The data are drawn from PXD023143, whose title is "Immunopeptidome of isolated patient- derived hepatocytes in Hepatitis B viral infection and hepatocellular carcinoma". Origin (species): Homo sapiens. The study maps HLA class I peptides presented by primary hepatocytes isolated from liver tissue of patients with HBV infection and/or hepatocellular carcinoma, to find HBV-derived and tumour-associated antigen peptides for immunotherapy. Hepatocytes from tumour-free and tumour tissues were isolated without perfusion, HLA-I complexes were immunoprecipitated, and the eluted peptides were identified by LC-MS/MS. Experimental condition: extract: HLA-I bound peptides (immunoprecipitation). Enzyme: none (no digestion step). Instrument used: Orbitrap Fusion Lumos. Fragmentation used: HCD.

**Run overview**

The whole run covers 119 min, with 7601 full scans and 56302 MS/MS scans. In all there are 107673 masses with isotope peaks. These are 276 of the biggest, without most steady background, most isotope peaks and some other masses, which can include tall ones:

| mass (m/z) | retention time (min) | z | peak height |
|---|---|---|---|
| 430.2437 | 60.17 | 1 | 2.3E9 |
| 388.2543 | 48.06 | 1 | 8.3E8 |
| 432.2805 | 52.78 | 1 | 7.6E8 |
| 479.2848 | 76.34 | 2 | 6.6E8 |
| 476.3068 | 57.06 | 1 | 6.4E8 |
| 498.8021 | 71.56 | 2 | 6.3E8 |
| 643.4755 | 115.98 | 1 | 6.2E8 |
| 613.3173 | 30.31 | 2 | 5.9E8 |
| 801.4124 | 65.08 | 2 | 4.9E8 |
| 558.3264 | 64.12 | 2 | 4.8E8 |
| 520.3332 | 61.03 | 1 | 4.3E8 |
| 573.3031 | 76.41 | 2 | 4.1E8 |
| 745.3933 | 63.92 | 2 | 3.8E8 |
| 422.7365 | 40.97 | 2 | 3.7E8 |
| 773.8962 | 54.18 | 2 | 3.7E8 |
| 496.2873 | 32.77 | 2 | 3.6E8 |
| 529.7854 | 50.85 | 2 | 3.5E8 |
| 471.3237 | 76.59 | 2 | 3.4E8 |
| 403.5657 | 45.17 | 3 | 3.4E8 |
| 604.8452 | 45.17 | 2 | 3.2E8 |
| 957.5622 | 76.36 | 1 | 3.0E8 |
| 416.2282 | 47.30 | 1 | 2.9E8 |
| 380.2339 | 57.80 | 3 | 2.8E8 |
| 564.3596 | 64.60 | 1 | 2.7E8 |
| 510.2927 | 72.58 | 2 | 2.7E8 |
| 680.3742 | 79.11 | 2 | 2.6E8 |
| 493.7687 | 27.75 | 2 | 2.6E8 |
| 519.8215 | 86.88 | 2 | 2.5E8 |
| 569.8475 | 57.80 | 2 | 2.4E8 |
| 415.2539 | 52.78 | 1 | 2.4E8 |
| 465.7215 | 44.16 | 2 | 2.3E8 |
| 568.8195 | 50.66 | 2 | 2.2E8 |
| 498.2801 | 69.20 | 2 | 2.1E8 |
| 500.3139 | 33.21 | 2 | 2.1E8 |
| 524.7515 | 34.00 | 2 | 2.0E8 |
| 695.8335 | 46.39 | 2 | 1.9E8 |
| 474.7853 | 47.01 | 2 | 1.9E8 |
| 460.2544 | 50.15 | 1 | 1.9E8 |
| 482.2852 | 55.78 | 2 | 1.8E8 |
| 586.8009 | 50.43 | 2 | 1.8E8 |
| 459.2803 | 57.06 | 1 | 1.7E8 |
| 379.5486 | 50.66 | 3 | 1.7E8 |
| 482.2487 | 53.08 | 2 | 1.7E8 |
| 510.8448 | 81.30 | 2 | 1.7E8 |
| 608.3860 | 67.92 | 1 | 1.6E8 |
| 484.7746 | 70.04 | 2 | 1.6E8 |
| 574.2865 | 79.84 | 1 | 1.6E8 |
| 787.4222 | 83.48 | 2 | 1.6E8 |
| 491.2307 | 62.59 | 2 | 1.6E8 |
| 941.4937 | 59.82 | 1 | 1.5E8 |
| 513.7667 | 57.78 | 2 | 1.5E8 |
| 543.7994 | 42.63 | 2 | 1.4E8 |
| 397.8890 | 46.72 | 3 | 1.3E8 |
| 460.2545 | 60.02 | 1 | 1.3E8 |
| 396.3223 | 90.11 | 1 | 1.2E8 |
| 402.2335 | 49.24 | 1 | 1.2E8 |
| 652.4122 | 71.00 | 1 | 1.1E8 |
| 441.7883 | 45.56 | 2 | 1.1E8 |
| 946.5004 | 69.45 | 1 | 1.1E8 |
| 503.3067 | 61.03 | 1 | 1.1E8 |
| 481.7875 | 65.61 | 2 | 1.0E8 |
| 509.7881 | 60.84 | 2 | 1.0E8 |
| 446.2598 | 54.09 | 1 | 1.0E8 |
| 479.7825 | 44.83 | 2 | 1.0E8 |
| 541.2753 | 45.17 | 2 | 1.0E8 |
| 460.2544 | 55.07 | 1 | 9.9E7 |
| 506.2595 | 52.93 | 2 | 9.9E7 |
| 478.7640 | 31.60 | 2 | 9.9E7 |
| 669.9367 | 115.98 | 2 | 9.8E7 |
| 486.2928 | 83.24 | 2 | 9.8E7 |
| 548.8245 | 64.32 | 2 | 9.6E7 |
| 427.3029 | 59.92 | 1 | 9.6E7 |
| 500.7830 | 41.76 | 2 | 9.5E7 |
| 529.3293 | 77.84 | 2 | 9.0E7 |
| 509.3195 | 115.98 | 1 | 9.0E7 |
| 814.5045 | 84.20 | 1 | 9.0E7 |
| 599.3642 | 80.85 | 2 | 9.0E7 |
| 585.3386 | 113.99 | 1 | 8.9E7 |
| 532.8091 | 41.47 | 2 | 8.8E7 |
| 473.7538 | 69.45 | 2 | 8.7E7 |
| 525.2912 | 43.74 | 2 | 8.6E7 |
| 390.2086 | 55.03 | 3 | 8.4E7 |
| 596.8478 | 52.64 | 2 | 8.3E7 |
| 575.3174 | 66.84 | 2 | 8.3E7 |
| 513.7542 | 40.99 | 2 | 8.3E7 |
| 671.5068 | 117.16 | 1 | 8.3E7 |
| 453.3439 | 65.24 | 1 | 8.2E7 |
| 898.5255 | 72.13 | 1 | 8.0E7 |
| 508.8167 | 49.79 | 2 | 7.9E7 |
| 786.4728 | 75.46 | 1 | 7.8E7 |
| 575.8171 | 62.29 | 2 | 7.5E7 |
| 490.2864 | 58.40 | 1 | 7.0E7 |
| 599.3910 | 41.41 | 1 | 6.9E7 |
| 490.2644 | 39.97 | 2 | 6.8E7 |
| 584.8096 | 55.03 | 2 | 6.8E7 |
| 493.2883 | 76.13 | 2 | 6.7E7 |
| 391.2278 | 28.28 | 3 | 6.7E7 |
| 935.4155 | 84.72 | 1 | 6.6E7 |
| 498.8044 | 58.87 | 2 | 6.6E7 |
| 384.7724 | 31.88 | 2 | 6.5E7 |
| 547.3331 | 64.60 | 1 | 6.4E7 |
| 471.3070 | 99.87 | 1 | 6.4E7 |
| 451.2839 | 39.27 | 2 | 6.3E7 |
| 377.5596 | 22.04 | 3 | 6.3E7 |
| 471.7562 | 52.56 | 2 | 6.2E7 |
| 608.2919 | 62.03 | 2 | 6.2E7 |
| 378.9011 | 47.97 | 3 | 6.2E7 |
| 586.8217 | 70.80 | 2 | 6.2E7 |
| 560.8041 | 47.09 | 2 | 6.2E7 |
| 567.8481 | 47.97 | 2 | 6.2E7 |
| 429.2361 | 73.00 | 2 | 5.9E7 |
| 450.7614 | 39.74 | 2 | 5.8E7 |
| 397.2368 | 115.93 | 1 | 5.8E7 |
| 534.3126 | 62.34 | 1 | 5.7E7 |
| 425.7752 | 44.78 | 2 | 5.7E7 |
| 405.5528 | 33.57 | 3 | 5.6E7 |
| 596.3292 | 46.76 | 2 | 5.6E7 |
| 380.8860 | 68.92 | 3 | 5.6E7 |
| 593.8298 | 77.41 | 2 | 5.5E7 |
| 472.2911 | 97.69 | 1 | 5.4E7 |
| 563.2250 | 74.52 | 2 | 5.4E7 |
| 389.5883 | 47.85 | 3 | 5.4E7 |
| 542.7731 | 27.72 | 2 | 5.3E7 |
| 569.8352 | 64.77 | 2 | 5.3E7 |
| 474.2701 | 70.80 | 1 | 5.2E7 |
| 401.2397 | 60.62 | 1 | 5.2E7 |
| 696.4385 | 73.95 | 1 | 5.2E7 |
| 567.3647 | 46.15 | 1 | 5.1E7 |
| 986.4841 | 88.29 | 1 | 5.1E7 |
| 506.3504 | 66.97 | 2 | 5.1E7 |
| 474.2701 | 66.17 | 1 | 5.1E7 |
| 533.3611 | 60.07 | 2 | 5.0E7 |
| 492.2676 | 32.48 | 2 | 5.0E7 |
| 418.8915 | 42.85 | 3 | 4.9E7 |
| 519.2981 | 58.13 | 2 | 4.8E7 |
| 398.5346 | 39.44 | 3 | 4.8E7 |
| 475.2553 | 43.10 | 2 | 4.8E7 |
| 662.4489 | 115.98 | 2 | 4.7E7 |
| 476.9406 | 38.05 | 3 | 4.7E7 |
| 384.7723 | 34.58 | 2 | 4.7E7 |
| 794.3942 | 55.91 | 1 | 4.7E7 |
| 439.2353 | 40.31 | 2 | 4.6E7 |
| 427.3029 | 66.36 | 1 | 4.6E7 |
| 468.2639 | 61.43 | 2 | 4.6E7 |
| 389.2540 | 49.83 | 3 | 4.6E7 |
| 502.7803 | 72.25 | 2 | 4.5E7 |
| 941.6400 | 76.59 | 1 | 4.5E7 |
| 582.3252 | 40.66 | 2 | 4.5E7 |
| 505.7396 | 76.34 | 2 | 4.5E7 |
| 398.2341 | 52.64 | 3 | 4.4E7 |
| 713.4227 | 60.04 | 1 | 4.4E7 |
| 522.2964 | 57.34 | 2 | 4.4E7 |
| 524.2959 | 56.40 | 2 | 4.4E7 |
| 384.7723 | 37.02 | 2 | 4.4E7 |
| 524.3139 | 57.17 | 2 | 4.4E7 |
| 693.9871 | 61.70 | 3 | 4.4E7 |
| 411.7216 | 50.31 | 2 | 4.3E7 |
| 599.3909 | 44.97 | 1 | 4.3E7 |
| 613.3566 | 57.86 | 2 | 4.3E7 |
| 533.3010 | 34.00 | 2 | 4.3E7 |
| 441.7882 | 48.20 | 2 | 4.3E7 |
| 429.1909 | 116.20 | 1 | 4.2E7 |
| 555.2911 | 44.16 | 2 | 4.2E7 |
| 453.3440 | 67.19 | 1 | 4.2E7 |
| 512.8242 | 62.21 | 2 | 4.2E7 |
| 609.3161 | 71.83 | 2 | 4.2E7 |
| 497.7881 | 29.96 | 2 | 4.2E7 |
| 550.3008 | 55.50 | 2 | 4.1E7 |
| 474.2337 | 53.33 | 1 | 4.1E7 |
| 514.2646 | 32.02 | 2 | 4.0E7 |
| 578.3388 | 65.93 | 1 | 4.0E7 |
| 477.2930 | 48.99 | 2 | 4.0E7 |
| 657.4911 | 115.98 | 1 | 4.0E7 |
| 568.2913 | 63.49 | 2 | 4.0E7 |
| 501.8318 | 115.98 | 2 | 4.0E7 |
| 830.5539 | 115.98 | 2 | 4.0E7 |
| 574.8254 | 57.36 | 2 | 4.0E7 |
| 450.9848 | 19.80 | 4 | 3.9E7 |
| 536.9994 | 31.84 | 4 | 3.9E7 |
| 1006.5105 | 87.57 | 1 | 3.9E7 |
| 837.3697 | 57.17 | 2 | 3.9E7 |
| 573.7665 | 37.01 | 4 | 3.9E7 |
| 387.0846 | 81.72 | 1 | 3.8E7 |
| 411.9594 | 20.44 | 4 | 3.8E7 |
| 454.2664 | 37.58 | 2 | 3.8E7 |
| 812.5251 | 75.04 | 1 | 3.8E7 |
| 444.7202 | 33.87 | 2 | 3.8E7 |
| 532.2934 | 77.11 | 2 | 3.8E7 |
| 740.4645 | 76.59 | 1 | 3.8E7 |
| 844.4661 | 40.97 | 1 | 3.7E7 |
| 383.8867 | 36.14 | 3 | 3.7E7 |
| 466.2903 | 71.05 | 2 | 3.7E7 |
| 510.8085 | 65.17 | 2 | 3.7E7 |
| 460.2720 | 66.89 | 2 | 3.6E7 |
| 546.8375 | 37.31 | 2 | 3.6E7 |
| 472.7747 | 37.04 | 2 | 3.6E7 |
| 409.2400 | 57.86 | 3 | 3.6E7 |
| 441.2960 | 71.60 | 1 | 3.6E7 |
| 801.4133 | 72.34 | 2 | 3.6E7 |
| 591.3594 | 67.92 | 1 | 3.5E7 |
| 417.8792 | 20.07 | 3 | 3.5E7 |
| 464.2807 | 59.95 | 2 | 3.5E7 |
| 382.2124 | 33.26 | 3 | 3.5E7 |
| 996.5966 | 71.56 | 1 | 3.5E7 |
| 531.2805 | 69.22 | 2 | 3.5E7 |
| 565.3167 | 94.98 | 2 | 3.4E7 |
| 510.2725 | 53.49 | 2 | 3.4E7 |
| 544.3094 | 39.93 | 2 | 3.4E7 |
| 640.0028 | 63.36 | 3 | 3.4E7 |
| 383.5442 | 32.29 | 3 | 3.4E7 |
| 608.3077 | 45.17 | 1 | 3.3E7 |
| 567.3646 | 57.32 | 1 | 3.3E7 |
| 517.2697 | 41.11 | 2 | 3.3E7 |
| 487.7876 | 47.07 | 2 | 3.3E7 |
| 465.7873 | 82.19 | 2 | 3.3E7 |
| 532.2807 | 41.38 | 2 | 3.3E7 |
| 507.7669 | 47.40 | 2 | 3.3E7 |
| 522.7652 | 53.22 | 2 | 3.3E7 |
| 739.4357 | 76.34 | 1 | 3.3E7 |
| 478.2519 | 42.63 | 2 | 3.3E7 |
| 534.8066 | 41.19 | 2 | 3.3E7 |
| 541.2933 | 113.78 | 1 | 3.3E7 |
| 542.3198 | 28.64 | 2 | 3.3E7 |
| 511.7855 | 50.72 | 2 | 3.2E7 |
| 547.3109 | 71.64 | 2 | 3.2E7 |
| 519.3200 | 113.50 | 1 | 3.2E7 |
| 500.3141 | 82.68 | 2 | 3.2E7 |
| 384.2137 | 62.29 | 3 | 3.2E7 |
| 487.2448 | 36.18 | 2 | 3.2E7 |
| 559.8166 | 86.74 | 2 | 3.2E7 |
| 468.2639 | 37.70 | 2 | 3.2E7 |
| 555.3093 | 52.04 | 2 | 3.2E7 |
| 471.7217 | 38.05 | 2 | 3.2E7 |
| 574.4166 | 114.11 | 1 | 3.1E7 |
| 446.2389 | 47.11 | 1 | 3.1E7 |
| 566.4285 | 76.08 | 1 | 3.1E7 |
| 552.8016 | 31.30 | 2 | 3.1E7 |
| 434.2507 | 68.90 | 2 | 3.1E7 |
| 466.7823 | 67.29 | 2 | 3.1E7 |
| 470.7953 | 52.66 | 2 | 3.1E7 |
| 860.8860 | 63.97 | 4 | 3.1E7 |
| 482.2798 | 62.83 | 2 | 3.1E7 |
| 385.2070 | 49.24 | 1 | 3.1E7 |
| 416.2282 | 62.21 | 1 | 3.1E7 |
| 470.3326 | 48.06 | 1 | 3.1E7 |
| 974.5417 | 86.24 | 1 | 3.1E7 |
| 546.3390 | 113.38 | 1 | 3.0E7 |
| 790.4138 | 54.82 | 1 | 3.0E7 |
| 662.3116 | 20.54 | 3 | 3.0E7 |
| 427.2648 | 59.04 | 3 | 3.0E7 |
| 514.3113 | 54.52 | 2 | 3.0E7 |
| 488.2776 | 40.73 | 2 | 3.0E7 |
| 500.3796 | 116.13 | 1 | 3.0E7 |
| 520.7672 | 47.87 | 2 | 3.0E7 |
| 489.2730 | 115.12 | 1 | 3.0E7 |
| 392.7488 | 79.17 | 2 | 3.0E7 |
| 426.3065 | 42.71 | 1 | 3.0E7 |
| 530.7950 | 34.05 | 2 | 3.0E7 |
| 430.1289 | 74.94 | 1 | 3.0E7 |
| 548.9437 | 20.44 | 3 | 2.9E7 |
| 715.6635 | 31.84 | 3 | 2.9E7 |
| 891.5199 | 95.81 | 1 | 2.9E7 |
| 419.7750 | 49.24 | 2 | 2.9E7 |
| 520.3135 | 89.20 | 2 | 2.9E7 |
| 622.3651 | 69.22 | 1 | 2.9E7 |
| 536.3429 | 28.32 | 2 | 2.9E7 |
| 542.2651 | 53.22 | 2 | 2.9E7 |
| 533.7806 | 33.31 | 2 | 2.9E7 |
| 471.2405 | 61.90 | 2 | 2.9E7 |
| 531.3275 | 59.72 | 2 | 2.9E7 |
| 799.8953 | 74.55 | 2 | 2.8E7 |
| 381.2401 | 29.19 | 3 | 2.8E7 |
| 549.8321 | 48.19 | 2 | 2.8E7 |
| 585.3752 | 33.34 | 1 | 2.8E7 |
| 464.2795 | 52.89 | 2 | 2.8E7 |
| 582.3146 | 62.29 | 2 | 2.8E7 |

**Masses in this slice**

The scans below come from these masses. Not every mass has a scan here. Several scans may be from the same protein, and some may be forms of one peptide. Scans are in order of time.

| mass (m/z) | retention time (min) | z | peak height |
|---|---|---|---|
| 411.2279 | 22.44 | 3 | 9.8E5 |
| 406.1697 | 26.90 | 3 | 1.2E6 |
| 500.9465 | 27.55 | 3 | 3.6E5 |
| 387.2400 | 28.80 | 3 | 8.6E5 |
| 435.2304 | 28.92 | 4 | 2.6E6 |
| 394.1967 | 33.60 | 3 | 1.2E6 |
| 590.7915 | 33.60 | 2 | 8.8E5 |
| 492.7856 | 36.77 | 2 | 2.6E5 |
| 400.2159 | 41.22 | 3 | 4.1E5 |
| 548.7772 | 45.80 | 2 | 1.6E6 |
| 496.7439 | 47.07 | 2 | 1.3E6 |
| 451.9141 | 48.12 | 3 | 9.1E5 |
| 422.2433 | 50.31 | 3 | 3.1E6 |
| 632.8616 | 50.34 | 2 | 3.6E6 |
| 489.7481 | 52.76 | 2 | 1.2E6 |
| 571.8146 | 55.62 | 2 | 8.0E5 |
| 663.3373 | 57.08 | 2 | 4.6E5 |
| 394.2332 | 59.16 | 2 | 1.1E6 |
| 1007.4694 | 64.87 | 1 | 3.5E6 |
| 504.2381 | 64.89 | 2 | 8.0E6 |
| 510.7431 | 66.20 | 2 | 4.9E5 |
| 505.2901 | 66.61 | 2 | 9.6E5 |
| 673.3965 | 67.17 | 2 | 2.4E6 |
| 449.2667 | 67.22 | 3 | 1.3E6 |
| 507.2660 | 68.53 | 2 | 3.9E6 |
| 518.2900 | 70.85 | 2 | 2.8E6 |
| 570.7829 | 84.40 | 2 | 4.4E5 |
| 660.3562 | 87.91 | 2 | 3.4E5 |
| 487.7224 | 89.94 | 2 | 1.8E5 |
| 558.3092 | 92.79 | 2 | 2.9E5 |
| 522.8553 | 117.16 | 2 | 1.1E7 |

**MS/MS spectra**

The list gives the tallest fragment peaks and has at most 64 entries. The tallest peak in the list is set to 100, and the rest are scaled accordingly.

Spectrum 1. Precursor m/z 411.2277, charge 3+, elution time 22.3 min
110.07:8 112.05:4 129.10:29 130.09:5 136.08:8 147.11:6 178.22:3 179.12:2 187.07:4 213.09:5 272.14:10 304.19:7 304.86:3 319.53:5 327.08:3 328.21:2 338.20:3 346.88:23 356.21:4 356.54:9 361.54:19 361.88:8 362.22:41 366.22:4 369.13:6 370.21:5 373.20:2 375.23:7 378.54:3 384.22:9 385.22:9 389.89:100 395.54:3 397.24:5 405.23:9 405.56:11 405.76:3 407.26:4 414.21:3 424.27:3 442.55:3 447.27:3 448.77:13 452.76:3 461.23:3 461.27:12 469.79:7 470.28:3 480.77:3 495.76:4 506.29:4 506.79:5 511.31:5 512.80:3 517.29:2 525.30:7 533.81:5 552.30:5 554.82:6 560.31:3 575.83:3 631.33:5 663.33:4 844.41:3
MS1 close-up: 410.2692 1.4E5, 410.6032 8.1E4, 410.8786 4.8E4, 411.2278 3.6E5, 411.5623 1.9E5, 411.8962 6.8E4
Ranking:
#1 RDILRRQQM[+15.9949] (prob. 95%)
From: Histone acetyltransferase p300 (EP300, Q09472)
Annotation:
b2: 272.14
b3: 385.22
parent-CH4SO^3: 389.89
b6-NH3^2: 397.24
parent-H2O^3: 405.23
parent-H2O^3 isotope: 405.56
b6^2: 405.76
y7-CH4SO^2: 448.77
b7-NH3^2: 461.27
b7^2: 469.79
y7^2: 480.77
b8-NH3^2: 525.30
b8^2: 533.81

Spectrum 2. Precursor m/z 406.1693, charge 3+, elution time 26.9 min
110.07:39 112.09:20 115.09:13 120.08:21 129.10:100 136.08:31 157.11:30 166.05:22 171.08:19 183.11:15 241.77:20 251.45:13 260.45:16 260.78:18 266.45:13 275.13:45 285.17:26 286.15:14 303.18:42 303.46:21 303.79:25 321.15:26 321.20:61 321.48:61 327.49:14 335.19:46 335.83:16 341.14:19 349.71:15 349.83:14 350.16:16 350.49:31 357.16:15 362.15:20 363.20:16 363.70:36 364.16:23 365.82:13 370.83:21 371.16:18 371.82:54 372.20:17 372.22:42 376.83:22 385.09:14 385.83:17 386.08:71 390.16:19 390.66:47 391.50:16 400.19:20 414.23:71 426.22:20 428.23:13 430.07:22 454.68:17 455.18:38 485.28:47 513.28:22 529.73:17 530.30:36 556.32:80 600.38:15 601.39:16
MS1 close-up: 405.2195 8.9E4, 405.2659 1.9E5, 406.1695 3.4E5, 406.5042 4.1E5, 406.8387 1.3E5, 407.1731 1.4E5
Ranking: unidentified

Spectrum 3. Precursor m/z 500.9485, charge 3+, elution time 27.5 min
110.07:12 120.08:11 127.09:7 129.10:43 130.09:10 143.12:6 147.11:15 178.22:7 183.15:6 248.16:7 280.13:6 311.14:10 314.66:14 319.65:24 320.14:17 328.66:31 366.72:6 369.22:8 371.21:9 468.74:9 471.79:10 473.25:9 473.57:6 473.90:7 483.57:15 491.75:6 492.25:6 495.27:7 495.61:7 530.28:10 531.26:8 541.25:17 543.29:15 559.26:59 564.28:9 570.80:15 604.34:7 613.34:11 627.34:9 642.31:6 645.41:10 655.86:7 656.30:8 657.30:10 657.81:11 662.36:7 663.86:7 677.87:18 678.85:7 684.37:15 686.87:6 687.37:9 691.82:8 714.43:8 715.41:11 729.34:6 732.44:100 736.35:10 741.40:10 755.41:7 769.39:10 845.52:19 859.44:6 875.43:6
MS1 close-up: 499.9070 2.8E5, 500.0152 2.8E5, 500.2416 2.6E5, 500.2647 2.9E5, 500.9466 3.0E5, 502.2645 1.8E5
Ranking:
#1 SGRGNSPISQRITK (prob. 99%)
From: Cytochrome P450 2C8 (CYP2C8, P10632)
Annotation:
y1-H2O: 129.10
y1-NH3: 130.09
y1: 147.11
y2: 248.16
b6^2: 280.13
b7-H2O^2: 319.65
b7-NH3^2: 320.14
b7^2: 328.66
y6^2: 366.72
y8^2: 471.79
parent-NH3^3: 495.27
parent-NH3^3 isotope: 495.61
a6: 531.26
b6-H2O: 541.25
b6: 559.26
b11^2: 570.80
b12^2: 627.34
y5: 645.41
b13^2: 677.87
y6-H2O: 714.43
y6-NH3: 715.41
y6: 732.44
a8: 741.40
b8: 769.39
y7: 845.52

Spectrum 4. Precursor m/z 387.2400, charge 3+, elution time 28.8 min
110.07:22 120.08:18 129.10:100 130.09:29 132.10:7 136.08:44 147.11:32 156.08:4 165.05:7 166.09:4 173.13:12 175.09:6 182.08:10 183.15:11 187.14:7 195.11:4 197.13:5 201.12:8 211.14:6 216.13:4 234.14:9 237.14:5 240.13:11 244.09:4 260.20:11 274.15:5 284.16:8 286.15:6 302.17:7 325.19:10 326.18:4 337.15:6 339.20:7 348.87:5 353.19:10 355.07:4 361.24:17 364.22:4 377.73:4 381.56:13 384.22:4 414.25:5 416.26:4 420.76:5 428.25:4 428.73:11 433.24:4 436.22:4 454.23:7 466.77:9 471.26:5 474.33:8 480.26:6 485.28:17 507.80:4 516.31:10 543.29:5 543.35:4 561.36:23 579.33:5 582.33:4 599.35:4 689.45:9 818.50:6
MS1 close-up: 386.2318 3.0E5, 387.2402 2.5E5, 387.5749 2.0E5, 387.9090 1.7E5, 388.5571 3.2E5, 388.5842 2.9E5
Ranking:
#1 KVNEKSLTLK (prob. 99%)
From: Guanine deaminase (GDA, Q9Y2T3)
Annotation:
y1-H2O: 129.10
y1-NH3: 130.09
y1: 147.11
b2-NH3: 211.14
y2: 260.20
int SLT-H2O: 284.16
int SLT: 302.17
b3-NH3: 325.19
y3: 361.24
parent-NH3^3: 381.56
b4-NH3: 454.23
y8^2: 466.77
b4: 471.26
y4: 474.33
y9-NH3^2: 507.80
y9^2: 516.31
y5-H2O: 543.35
y5: 561.36
b5-NH3: 582.33
b5: 599.35
y6: 689.45
y7: 818.50

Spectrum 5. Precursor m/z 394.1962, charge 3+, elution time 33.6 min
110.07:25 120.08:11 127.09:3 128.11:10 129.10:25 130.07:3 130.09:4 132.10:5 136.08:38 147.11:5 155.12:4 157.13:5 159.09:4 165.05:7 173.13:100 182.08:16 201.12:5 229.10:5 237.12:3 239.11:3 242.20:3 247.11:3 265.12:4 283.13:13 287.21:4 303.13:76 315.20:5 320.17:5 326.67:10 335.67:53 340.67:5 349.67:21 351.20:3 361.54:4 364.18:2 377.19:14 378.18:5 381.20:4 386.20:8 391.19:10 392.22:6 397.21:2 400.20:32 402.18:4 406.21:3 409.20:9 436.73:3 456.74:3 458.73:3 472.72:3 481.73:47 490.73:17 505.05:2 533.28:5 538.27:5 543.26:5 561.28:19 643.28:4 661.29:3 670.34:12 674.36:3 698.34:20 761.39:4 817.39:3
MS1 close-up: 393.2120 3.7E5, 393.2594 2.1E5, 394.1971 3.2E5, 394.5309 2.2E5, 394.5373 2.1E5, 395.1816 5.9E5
Ranking:
#1 SIYRGPSHTY (prob. 99%)
From: Fibronectin type III domain-containing protein 3B (FNDC3B, Q53EP0)
Annotation:
immonium H: 110.07
immonium Y: 136.08
a2: 173.13
y1: 182.08
b2: 201.12
int HT: 239.11
y2-H2O: 265.12
y2: 283.13
int YR: 320.17
b3: 364.18
int YRG: 377.19
b7^2: 381.20
y7-H2O^2: 400.20
y3-H2O: 402.18
y7^2: 409.20
y8-H2O^2: 481.73
y8^2: 490.73
y9-H2O^2: 538.27
y6-H2O: 643.28
y6: 661.29
b6: 674.36
b7: 761.39
y7: 817.39

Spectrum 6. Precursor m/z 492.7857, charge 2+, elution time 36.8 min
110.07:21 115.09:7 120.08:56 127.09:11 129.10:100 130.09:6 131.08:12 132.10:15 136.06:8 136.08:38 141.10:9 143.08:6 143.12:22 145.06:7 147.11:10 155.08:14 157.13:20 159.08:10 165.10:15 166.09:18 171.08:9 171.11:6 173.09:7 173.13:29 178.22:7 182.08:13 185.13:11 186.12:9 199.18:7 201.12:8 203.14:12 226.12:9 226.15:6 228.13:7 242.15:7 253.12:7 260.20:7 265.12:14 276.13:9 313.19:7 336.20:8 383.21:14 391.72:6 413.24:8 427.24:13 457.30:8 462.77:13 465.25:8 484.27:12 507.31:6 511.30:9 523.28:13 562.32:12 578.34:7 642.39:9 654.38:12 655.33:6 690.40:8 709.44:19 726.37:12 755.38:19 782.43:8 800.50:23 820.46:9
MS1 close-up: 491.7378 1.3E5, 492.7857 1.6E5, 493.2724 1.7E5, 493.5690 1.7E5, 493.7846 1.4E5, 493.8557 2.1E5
Ranking:
#1 FQKHIQAL (prob. 95%)
From: Insulin-degrading enzyme (IDE, P14735)
Annotation:
immonium H: 110.07
immonium F: 120.08
y1: 132.10
y2-H2O: 185.13
y2: 203.14
b2: 276.13
y3-H2O: 313.19
b6-NH3^2: 383.21
b6^2: 391.72
b7^2: 427.24
parent-NH3^2: 484.27
int QKHI: 507.31
b4-H2O: 523.28
b5: 654.38
y6: 709.44
b6: 782.43
y7-NH3: 820.46

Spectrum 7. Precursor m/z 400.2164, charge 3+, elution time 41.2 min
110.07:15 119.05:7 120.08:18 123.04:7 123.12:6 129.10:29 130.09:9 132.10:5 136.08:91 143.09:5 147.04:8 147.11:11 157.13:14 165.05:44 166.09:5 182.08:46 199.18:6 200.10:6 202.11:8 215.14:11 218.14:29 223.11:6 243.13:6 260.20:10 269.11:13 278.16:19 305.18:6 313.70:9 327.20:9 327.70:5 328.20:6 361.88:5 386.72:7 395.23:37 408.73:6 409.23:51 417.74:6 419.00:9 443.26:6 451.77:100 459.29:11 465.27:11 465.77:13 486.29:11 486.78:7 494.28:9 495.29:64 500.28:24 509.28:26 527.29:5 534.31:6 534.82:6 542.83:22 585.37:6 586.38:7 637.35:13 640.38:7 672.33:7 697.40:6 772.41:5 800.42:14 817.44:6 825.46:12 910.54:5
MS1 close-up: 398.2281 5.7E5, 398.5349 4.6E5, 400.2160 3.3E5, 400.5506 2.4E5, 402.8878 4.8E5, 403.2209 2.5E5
Ranking:
#1 NQRRVYISY (prob. 99%)
From: Histone acetyltransferase p300 (EP300, Q09472)
Annotation:
immonium Y: 136.08
y1: 182.08
y2: 269.11
b4^2: 278.16
b5^2: 327.70
b6^2: 409.23
b7^2: 465.77
b8-H2O^2: 500.28
b8^2: 509.28
b5-NH3: 637.35
b6: 817.44

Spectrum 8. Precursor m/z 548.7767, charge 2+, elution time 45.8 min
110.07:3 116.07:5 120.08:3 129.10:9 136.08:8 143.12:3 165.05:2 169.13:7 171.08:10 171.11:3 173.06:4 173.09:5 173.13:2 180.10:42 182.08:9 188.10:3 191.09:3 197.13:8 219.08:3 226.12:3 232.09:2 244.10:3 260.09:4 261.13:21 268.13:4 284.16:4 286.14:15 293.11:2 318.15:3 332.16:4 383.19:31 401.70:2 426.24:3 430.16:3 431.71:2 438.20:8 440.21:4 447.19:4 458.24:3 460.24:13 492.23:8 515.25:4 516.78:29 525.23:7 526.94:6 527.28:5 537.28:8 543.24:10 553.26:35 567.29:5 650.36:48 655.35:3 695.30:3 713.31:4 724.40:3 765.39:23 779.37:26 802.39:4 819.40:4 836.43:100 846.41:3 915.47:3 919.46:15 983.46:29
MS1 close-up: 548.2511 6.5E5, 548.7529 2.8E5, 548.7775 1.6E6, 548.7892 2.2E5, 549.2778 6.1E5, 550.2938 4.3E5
Ranking:
#1 IM[+15.9949]ADIRAQY (prob. 99%)
From: Keratin, type I cytoskeletal 18 (KRT18, P05783) (or a close relative)
Annotation:
immonium Y: 136.08
y1: 182.08
int M[+15.9949]A-CO: 191.09
b2-CH4SO: 197.13
int M[+15.9949]A: 219.08
b2: 261.13
y2-NH3: 293.11
b3: 332.16
b4-CH4SO: 383.19
b4: 447.19
b8^2: 458.24
y8-CH4SO^2: 460.24
y8^2: 492.23
parent-CH4SO^2: 516.78
y4: 537.28
y5: 650.36
y6: 765.39
y7-NH3: 819.40
y7: 836.43
b8: 915.47
y8-CH4SO: 919.46
y8: 983.46

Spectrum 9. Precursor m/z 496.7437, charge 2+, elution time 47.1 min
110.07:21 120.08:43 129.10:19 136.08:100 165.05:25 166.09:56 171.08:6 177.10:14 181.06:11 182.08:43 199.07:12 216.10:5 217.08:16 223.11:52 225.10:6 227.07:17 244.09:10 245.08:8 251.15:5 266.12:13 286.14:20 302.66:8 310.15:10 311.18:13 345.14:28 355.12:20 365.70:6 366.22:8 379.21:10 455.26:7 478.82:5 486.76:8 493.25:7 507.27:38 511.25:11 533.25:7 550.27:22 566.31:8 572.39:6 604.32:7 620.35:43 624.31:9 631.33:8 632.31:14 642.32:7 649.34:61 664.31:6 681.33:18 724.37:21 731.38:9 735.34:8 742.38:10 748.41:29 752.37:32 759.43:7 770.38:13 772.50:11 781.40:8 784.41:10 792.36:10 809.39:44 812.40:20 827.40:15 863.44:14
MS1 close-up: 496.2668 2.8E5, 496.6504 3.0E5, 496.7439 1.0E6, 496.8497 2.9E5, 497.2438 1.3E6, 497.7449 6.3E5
Ranking:
#1 EDQLRGAGF (prob. 99%)
From: OCIA domain-containing protein 2 (OCIAD2, Q56VL3)
Annotation:
immonium F: 120.08
y1: 166.09
int DQ-CO: 216.10
a2: 217.08
y2: 223.11
b2-H2O: 227.07
int DQ: 244.09
b2: 245.08
a3: 345.14
b3-H2O: 355.12
y5: 507.27
y6: 620.35
b5-H2O: 624.31
b5: 642.32
b6-H2O: 681.33
y7-NH3: 731.38
a7: 742.38
y7: 748.41
b7-H2O: 752.37
b7: 770.38
b8-H2O: 809.39
b8: 827.40
y8: 863.44

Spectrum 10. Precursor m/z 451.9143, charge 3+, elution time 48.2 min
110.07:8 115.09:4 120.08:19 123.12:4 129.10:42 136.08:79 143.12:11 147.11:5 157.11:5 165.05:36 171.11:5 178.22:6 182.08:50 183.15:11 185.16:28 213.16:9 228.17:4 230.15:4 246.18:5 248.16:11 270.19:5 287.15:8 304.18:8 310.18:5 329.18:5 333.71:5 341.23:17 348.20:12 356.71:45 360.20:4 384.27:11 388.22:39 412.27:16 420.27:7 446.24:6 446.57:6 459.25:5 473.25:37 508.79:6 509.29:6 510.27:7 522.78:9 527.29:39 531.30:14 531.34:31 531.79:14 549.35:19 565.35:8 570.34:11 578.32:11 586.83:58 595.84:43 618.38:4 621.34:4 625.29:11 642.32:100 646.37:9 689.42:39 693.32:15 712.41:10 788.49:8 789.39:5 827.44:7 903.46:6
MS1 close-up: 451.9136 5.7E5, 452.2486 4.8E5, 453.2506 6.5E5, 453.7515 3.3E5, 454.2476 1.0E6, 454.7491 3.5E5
Ranking:
#1 RLAADDFRVKY (prob. 99%)
From: Keratin, type I cytoskeletal 18 (KRT18, P05783) (or a close relative)
Annotation:
immonium F: 120.08
immonium Y: 136.08
y1: 182.08
int VK: 228.17
b2: 270.19
int FR: 304.18
y2: 310.18
b3: 341.23
y5-NH3^2: 348.20
y5^2: 356.71
a4: 384.27
b4: 412.27
parent-NH3^3: 446.24
parent-NH3^3 isotope: 446.57
b8^2: 473.25
b5-H2O: 509.29
b5-NH3: 510.27
b9^2: 522.78
b5: 527.29
int FRVK: 531.34
y4: 565.35
b10-NH3^2: 578.32
b10^2: 586.83
b6-NH3: 625.29
b6: 642.32
y5: 712.41
b7: 789.39
y6: 827.44

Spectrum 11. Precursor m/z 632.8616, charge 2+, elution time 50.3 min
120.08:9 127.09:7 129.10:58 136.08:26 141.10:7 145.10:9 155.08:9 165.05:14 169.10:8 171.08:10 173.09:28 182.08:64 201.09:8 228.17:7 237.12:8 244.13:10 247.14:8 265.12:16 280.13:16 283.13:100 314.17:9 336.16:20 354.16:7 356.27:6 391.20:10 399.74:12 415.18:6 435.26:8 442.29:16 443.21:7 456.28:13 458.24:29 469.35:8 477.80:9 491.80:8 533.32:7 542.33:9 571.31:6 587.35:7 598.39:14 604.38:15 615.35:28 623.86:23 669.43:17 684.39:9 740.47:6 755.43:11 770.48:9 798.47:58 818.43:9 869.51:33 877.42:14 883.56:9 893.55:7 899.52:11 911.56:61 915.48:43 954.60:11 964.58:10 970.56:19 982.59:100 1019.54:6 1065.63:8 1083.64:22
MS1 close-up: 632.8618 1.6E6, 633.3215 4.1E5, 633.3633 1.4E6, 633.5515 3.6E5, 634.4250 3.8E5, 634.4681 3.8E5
Ranking:
#1 KVKLEAEIATY (prob. 99%)
From: Keratin, type I cytoskeletal 18 (KRT18, P05783) (or a close relative)
Annotation:
immonium Y: 136.08
int AT-CO: 145.10
int AT-H2O: 155.08
int AT: 173.09
y1: 182.08
int EA: 201.09
b2: 228.17
y2-H2O: 265.12
y2: 283.13
int LEA: 314.17
y3-H2O: 336.16
y3: 354.16
b3: 356.27
b7^2: 399.74
int LEAE: 443.21
b8^2: 456.28
b4: 469.35
b9^2: 491.80
b10-H2O^2: 533.32
b10^2: 542.33
b5: 598.39
parent-H2O^2: 623.86
b6: 669.43
a7: 770.48
b7: 798.47
a8: 883.56
b8-H2O: 893.55
b8: 911.56
a9: 954.60
b9-H2O: 964.58
b9: 982.59
y9-H2O: 1019.54
b10-H2O: 1065.63
b10: 1083.64

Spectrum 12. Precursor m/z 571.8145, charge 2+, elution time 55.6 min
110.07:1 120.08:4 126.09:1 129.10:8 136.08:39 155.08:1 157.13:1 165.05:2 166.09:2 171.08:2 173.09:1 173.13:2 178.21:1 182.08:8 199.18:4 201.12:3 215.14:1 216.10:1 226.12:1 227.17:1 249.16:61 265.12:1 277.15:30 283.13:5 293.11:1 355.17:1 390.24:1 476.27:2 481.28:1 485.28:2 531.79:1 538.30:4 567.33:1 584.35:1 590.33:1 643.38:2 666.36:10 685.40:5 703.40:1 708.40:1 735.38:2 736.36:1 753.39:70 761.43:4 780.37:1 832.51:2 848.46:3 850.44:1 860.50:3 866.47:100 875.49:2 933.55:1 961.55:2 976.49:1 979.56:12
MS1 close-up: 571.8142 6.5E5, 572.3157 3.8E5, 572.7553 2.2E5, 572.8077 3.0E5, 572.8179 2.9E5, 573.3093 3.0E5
Ranking:
#1 YLISQRVTY (prob. 99%)
From: RNA-binding protein Nova-2 (NOVA2, Q9UNW9)
Annotation:
immonium Y: 136.08
int IS-CO: 173.13
y1: 182.08
int LI-CO: 199.18
int IS: 201.12
int SQ: 216.10
int LI: 227.17
a2: 249.16
y2-H2O: 265.12
b2: 277.15
y2: 283.13
b3: 390.24
b8^2: 481.28
int ISQR: 485.28
y4: 538.30
y5: 666.36
y6-H2O: 735.38
y6-NH3: 736.36
y6: 753.39
b6: 761.43
y7-H2O: 848.46
b7: 860.50
y7: 866.47
a8: 933.55
b8: 961.55
y8: 979.56

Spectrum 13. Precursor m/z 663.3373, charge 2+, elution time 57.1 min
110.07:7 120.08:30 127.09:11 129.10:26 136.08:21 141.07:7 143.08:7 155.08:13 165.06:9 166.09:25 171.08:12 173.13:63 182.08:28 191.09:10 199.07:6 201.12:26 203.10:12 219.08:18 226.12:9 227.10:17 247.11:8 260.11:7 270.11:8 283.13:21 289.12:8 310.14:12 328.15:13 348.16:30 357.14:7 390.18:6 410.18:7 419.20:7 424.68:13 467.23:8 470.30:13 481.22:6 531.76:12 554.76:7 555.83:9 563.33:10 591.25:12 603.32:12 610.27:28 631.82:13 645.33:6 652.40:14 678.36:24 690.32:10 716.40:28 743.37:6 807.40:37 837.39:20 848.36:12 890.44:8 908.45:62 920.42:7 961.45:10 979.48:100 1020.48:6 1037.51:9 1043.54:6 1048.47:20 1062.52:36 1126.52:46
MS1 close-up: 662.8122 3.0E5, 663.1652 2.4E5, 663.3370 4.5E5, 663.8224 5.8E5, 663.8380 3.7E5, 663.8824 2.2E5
Ranking:
#1 VM[+15.9949]KDLLPETTY (prob. 99%)
From: Fibronectin type III domain-containing protein 3B (FNDC3B, Q53EP0)
Annotation:
immonium Y: 136.08
y1: 182.08
b2: 247.11
y2: 283.13
b5: 603.32
y5: 610.27
b6-CH4SO: 652.40
b6: 716.40
b9: 1043.54
Likely co-fragmented peptide: SIM[+15.9949]ATEDRQLF (2+, m/z 663.82): y1 166.09, b2 201.12, b3 348.16, b4 419.20, y4 563.33, y5 678.36, y6 807.40, y7 908.45, b8 920.42, y8 979.48, b9 1048.47, y9 1126.52

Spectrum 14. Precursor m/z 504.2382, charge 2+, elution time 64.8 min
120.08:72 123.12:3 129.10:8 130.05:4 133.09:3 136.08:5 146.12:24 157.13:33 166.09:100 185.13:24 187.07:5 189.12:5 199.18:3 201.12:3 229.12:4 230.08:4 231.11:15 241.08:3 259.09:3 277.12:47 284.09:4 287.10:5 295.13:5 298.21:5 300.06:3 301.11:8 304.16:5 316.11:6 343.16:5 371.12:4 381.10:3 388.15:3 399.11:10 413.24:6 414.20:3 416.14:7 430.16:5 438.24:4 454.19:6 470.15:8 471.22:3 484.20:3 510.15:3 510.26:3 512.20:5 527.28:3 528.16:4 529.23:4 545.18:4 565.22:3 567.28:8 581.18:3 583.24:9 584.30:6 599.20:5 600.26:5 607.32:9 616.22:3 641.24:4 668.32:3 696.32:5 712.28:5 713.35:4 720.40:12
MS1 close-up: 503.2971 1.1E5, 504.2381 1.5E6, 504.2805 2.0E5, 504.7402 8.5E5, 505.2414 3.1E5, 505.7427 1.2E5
Ranking:
#1 ALIDNGEEF (prob. 95%)
From: Cytochrome P450 2C8 (CYP2C8, P10632)
Annotation:
immonium F: 120.08
a2: 157.13
y1: 166.09
b2: 185.13
int GE: 187.07
int ID-CO: 201.12
int ID: 229.12
int DN: 230.08
int EE-H2O: 241.08
int EE: 259.09
y2-H2O: 277.12
int DNG: 287.10
y2: 295.13
b3: 298.21
int NGE: 301.11
int GEE: 316.11
int IDN: 343.16
b4: 413.24
int DNGE: 416.14
int NGEE: 430.16
b5-NH3: 510.26
b5: 527.28
b6-NH3: 567.28
b6: 584.30
b7-NH3: 696.32
b7: 713.35

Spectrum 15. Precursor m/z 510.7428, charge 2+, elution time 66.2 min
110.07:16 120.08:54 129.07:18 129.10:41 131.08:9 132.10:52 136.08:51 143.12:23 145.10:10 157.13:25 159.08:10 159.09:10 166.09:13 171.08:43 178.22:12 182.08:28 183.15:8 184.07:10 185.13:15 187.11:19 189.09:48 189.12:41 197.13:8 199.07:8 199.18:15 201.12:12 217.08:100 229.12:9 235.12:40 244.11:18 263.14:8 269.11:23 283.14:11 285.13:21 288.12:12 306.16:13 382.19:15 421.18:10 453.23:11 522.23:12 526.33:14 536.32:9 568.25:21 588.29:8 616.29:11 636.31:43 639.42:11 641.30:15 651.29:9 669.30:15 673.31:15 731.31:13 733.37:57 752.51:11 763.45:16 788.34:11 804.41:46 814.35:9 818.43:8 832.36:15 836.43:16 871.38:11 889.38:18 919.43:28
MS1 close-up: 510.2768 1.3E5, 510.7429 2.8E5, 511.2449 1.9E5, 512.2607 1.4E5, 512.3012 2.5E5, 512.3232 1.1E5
Ranking:
#1 TDAPHFYGL (prob. 99%)
From: Rotatin (RTTN, Q86VV8)
Annotation:
immonium H: 110.07
immonium F: 120.08
y1: 132.10
immonium Y: 136.08
a2: 189.09
y2: 189.12
b2-H2O: 199.07
b2: 217.08
int PH: 235.12
int HF: 285.13
b3: 288.12
int APH: 306.16
int PHF: 382.19
int DAPH: 421.18
int APHF: 453.23
b5: 522.23
y5: 636.31
a6: 641.30
b6-H2O: 651.29
b6: 669.30
y6: 733.37
y7: 804.41
b7-H2O: 814.35
b7: 832.36
b8-H2O: 871.38
b8: 889.38
y8: 919.43

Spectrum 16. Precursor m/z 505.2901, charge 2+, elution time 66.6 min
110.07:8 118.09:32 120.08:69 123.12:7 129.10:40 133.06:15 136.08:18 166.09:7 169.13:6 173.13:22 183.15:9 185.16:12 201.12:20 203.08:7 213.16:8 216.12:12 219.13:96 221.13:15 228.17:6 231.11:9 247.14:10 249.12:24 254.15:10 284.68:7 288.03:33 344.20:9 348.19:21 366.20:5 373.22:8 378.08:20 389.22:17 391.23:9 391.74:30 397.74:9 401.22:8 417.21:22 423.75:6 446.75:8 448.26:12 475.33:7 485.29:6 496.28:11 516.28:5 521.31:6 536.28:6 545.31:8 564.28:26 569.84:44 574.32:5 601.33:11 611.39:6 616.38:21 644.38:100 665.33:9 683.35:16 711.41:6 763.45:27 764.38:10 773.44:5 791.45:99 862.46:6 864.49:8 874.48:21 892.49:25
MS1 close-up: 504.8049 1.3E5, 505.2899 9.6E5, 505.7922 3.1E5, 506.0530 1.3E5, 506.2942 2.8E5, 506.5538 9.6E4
Ranking:
#1 KVYGPVFTV (prob. 99%)
From: Cytochrome P450 2C8 (CYP2C8, P10632) (or a close relative)
Annotation:
y1: 118.09
immonium F: 120.08
immonium Y: 136.08
y2-H2O: 201.12
y2: 219.13
int FT-CO: 221.13
b2: 228.17
int FT-H2O: 231.11
int VF: 247.14
int FT: 249.12
int GPV: 254.15
int PVF: 344.20
y3-H2O: 348.19
y3: 366.20
b3-H2O: 373.22
b3: 391.23
int GPVF: 401.22
int VYGP: 417.21
b8^2: 446.75
b4: 448.26
parent-H2O^2: 496.28
b5: 545.31
y6-H2O: 601.33
a6: 616.38
b6: 644.38
a7: 763.45
b7-H2O: 773.44
b7: 791.45
a8: 864.49
b8-H2O: 874.48
b8: 892.49

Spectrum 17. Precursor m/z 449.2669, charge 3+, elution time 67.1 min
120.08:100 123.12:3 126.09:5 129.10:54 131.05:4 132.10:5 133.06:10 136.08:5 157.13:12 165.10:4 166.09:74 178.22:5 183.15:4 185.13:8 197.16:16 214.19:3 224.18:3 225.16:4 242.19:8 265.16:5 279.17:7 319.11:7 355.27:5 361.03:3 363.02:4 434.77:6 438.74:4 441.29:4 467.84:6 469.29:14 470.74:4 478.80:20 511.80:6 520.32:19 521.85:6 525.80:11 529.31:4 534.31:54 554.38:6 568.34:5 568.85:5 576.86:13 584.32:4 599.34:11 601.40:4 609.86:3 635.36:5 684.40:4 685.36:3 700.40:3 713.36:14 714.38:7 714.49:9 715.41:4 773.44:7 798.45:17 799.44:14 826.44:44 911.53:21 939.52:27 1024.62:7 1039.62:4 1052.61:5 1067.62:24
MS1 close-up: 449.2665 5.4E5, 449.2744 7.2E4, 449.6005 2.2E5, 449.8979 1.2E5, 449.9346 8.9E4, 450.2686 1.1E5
Ranking:
#1 KIIEDLRAQIF (prob. 99%)
From: Keratin, type I cytoskeletal 18 (KRT18, P05783) (or a close relative)
Annotation:
immonium F: 120.08
y1: 166.09
a2: 214.19
b2-H2O: 224.18
b2-NH3: 225.16
b2: 242.19
y2: 279.17
b3: 355.27
b7^2: 434.77
int LRAQ: 469.29
b9-NH3^2: 525.80
b9^2: 534.31
b5: 599.34
a9: 1039.62
b9: 1067.62

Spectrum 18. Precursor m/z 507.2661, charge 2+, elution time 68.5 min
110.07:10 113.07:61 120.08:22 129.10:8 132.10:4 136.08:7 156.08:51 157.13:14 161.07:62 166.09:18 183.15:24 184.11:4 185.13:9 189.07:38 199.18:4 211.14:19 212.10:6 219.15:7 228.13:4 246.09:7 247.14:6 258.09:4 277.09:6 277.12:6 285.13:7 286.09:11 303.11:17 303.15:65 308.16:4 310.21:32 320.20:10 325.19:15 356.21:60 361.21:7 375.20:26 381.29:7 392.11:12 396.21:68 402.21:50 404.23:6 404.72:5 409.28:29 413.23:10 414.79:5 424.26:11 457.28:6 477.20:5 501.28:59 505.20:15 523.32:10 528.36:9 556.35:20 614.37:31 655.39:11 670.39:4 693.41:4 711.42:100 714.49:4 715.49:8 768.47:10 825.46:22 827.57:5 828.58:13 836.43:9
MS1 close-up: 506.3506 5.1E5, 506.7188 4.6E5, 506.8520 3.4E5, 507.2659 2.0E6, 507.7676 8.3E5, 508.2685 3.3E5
Ranking:
#1 GMNPIVVFH (prob. 99%)
From: Cytochrome P450 2C8 (CYP2C8, P10632)
Annotation:
immonium H: 110.07
immonium F: 120.08
y1: 156.08
a2: 161.07
int PI-CO: 183.15
int NP-CO: 184.11
b2: 189.07
int PI: 211.14
int NP: 212.10
int VF-CO: 219.15
int MN: 246.09
int VF: 247.14
y2-H2O: 285.13
b3-NH3: 286.09
b3: 303.11
y2: 303.15
int PIV: 310.21
int NPI: 325.19
y6^2: 356.21
y3: 402.21
y7-NH3^2: 404.72
int PIVV: 409.28
y7^2: 413.23
int NPIV: 424.26
y4: 501.28
int PIVVF: 556.35
y5: 614.37
y6: 711.42
y7: 825.46

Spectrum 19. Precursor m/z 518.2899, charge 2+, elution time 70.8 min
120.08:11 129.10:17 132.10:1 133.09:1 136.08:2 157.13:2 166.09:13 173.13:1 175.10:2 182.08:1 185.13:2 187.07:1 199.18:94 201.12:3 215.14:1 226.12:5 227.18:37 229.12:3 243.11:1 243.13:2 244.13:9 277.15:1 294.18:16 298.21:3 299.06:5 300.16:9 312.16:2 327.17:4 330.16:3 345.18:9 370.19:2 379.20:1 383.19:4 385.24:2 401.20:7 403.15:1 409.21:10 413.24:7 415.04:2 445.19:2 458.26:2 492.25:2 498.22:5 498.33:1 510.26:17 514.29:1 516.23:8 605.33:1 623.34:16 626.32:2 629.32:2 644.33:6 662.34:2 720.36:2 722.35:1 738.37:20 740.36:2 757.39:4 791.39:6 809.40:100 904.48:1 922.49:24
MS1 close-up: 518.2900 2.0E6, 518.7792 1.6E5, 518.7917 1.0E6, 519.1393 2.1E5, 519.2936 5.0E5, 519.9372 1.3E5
Ranking:
#1 LLADITDKF (prob. 99%)
From: Guanine deaminase (GDA, Q9Y2T3)
Annotation:
immonium F: 120.08
int LA-CO: 157.13
y1: 166.09
int LA: 185.13
int AD: 187.07
a2: 199.18
int DI-CO: 201.12
int IT: 215.14
b2: 227.18
int DI: 229.12
int DK: 244.13
y2-NH3: 277.15
y2: 294.18
b3: 298.21
int LAD: 300.16
int DIT-H2O: 312.16
int TDK-H2O: 327.17
int DIT: 330.16
int TDK: 345.18
a4: 385.24
int ADIT: 401.20
y3: 409.21
b4: 413.24
int DITD: 445.19
int ITDK: 458.26
y4-H2O: 492.25
y4: 510.26
y5-H2O: 605.33
y5: 623.34
y6-H2O: 720.36
y6: 738.37
y7-H2O: 791.39
y7: 809.40
y8-H2O: 904.48
y8: 922.49

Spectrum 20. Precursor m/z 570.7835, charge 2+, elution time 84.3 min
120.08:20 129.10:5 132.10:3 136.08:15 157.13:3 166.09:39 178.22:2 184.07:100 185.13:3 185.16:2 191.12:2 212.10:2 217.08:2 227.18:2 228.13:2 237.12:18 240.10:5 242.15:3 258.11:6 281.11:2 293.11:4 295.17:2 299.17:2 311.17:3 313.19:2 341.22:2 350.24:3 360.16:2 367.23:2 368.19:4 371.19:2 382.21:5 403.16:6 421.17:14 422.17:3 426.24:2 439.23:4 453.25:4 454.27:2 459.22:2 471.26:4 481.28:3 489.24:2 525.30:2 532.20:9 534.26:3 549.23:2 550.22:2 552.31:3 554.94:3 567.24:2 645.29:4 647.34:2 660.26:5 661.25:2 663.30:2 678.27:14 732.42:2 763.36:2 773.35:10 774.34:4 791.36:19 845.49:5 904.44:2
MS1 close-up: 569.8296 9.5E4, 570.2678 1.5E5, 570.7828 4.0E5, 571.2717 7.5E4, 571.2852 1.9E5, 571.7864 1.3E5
Ranking:
#1 EQYEQILAF (prob. 99%)
From: Eukaryotic translation initiation factor 2 subunit 3B (EIF2S3B, Q2VIR3) (or a close relative)
Annotation:
immonium F: 120.08
immonium Y: 136.08
int LA-CO: 157.13
y1: 166.09
int LA: 185.13
int IL: 227.18
y2: 237.12
b2-H2O: 240.10
int QI: 242.15
b2: 258.11
int YE: 293.11
int EQI: 371.19
b3-H2O: 403.16
b3: 421.17
b4-H2O: 532.20
int YEQI: 534.26
int QYEQ: 549.23
b4: 550.22
b5-H2O: 660.26
b5-NH3: 661.25
b5: 678.27
a6: 763.36
b6-H2O: 773.35
b6: 791.36
b7: 904.44

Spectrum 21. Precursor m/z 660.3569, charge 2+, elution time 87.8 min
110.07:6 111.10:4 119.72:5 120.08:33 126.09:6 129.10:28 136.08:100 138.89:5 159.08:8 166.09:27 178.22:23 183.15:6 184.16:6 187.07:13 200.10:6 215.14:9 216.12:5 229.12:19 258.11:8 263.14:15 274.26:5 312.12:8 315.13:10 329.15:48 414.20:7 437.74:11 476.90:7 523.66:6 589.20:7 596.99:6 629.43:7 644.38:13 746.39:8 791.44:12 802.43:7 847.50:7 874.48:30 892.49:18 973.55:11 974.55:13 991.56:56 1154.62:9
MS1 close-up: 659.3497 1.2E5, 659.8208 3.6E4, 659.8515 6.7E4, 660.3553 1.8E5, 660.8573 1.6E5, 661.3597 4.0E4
Relative to scan 16, the neutral mass is about 310.13 Da heavier. The peaks in common include scan 16's b6, b7 and b8.
Ranking:
#1 KVYGPVFTVYF (prob. 99%)
From: Cytochrome P450 2C8 (CYP2C8, P10632) (or a close relative)
Annotation:
immonium F: 120.08
immonium Y: 136.08
y1: 166.09
int VY: 263.14
y2: 329.15
b8-H2O^2: 437.74
b6: 644.38
b7: 791.44
b8-H2O: 874.48
b8: 892.49
b9-H2O: 973.55
b9-H2O isotope: 974.55
b9: 991.56
b10: 1154.62

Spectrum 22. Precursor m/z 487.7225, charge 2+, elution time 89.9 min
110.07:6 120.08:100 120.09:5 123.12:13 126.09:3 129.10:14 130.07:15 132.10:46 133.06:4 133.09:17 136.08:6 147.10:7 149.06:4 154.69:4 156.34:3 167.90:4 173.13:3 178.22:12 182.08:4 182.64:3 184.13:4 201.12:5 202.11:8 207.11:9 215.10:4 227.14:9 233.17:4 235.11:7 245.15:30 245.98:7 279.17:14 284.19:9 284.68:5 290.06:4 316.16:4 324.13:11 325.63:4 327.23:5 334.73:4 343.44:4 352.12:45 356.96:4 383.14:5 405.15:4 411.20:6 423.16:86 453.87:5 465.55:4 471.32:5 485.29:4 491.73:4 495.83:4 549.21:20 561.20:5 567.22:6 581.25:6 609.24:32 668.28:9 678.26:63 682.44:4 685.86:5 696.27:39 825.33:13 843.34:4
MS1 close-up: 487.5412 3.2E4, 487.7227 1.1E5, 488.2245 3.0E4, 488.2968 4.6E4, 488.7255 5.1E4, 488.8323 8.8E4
Ranking:
#1 [+42.0106]-GDHAWSFL (prob. 95%)
From: ADP/ATP translocase 1 (SLC25A4, P12235)
Annotation:
immonium H: 110.07
immonium F: 120.08
y1: 132.10
int SF-CO: 207.11
int SF: 235.11
y2: 279.17
a3: 324.13
b3: 352.12
b4-H2O: 405.15
b4: 423.16
a5: 581.25
b5: 609.24
a6: 668.28
b6-H2O: 678.26
b6: 696.27
b7-H2O: 825.33
b7: 843.34

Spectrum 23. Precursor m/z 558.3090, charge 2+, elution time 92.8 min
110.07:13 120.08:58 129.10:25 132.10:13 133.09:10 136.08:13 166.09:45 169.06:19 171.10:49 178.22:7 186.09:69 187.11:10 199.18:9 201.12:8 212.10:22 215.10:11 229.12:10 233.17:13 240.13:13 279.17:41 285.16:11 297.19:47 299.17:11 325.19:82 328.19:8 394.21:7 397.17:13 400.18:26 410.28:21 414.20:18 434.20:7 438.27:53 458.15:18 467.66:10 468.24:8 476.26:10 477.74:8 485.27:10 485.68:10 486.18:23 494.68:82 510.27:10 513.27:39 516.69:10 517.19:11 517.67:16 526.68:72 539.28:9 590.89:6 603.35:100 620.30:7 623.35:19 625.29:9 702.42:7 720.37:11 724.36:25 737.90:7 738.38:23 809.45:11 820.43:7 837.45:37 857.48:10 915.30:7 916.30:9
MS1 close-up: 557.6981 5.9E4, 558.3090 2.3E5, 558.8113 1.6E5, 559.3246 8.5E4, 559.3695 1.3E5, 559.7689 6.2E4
Ranking:
#1 GQIDVPGGILF (prob. 99%)
From: Complement decay-accelerating factor (CD55, P08174)
Annotation:
immonium F: 120.08
y1: 166.09
b2-NH3: 169.06
b2: 186.09
int PGG: 212.10
y2: 279.17
b3: 299.17
int PGGI: 325.19
int IDV: 328.19
b4-NH3: 397.17
b4: 414.20
int PGGIL: 438.27
a5: 485.27
b5: 513.27
y6: 603.35
y7: 702.42
b8: 724.36
a9: 809.45
b9-NH3: 820.43
b9: 837.45

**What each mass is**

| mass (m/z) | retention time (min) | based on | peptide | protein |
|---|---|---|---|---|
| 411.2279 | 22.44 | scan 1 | RDILRRQQM[+15.9949] | EP300 |
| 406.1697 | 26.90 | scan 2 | no label | - |
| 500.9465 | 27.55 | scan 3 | SGRGNSPISQRITK | CYP2C8 |
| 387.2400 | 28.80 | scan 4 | KVNEKSLTLK | GDA |
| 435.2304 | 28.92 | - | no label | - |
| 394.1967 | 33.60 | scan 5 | SIYRGPSHTY | FNDC3B |
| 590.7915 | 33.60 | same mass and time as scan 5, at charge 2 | SIYRGPSHTY | FNDC3B |
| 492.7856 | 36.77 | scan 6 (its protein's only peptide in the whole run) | FQKHIQAL | IDE (rests on one peptide) |
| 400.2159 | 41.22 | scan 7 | NQRRVYISY | EP300 |
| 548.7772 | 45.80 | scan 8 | IM[+15.9949]ADIRAQY | KRT18 (or a close relative) |
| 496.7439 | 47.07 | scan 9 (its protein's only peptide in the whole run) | EDQLRGAGF | OCIAD2 (rests on one peptide) |
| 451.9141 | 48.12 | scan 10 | RLAADDFRVKY | KRT18 (or a close relative) |
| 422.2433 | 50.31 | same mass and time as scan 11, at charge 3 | KVKLEAEIATY | KRT18 (or a close relative) |
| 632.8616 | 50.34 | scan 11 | KVKLEAEIATY | KRT18 (or a close relative) |
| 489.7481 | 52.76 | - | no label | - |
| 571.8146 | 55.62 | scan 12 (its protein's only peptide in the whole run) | YLISQRVTY | NOVA2 (rests on one peptide) |
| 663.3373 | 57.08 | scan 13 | VM[+15.9949]KDLLPETTY | FNDC3B |
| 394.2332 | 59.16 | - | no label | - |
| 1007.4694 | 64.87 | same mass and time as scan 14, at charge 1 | ALIDNGEEF | CYP2C8 |
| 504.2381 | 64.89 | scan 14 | ALIDNGEEF | CYP2C8 |
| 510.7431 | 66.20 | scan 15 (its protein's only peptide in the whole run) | TDAPHFYGL | RTTN (rests on one peptide) |
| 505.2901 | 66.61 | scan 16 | KVYGPVFTV | CYP2C8 (or a close relative) |
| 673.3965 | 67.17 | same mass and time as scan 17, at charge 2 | KIIEDLRAQIF | KRT18 (or a close relative) |
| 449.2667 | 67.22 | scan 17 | KIIEDLRAQIF | KRT18 (or a close relative) |
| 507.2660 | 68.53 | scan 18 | GMNPIVVFH | CYP2C8 |
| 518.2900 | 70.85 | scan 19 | LLADITDKF | GDA |
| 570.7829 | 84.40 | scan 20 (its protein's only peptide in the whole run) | EQYEQILAF | EIF2S3B (or a close relative) (rests on one peptide) |
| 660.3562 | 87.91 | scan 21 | KVYGPVFTVYF | CYP2C8 (or a close relative) |
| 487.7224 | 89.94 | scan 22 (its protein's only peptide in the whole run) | [+42.0106]-GDHAWSFL | SLC25A4 (rests on one peptide) |
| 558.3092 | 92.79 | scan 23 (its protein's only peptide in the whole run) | GQIDVPGGILF | CD55 (rests on one peptide) |
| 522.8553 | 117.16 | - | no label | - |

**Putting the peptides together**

- Scans 1 and 7: 2 peptides of Histone acetyltransferase p300 (EP300, Q09472). These scans cover residues 1389-1397 and 2180-2188 of its 2414 residues.
- Scans 3, 14, 16, 18 and 21: 5 peptides of Cytochrome P450 2C8 (CYP2C8, P10632). These scans cover residues 59-78 and 86-108 of its 490 residues. 2 of the peptides could also come from a close relative.
- Scans 4 and 19: 2 peptides of Guanine deaminase (GDA, Q9Y2T3). These scans cover residues 152-160 and 357-366 of its 454 residues.
- Scans 5 and 13: 2 peptides of Fibronectin type III domain-containing protein 3B (FNDC3B, Q53EP0). These scans cover residues 921-931 and 1006-1015 of its 1204 residues.
- Scans 8, 10, 11 and 17: 4 peptides of Keratin, type I cytoskeletal 18 (KRT18, P05783). These scans cover residues 131-141, 158-168, 248-256 and 370-380 of its 430 residues.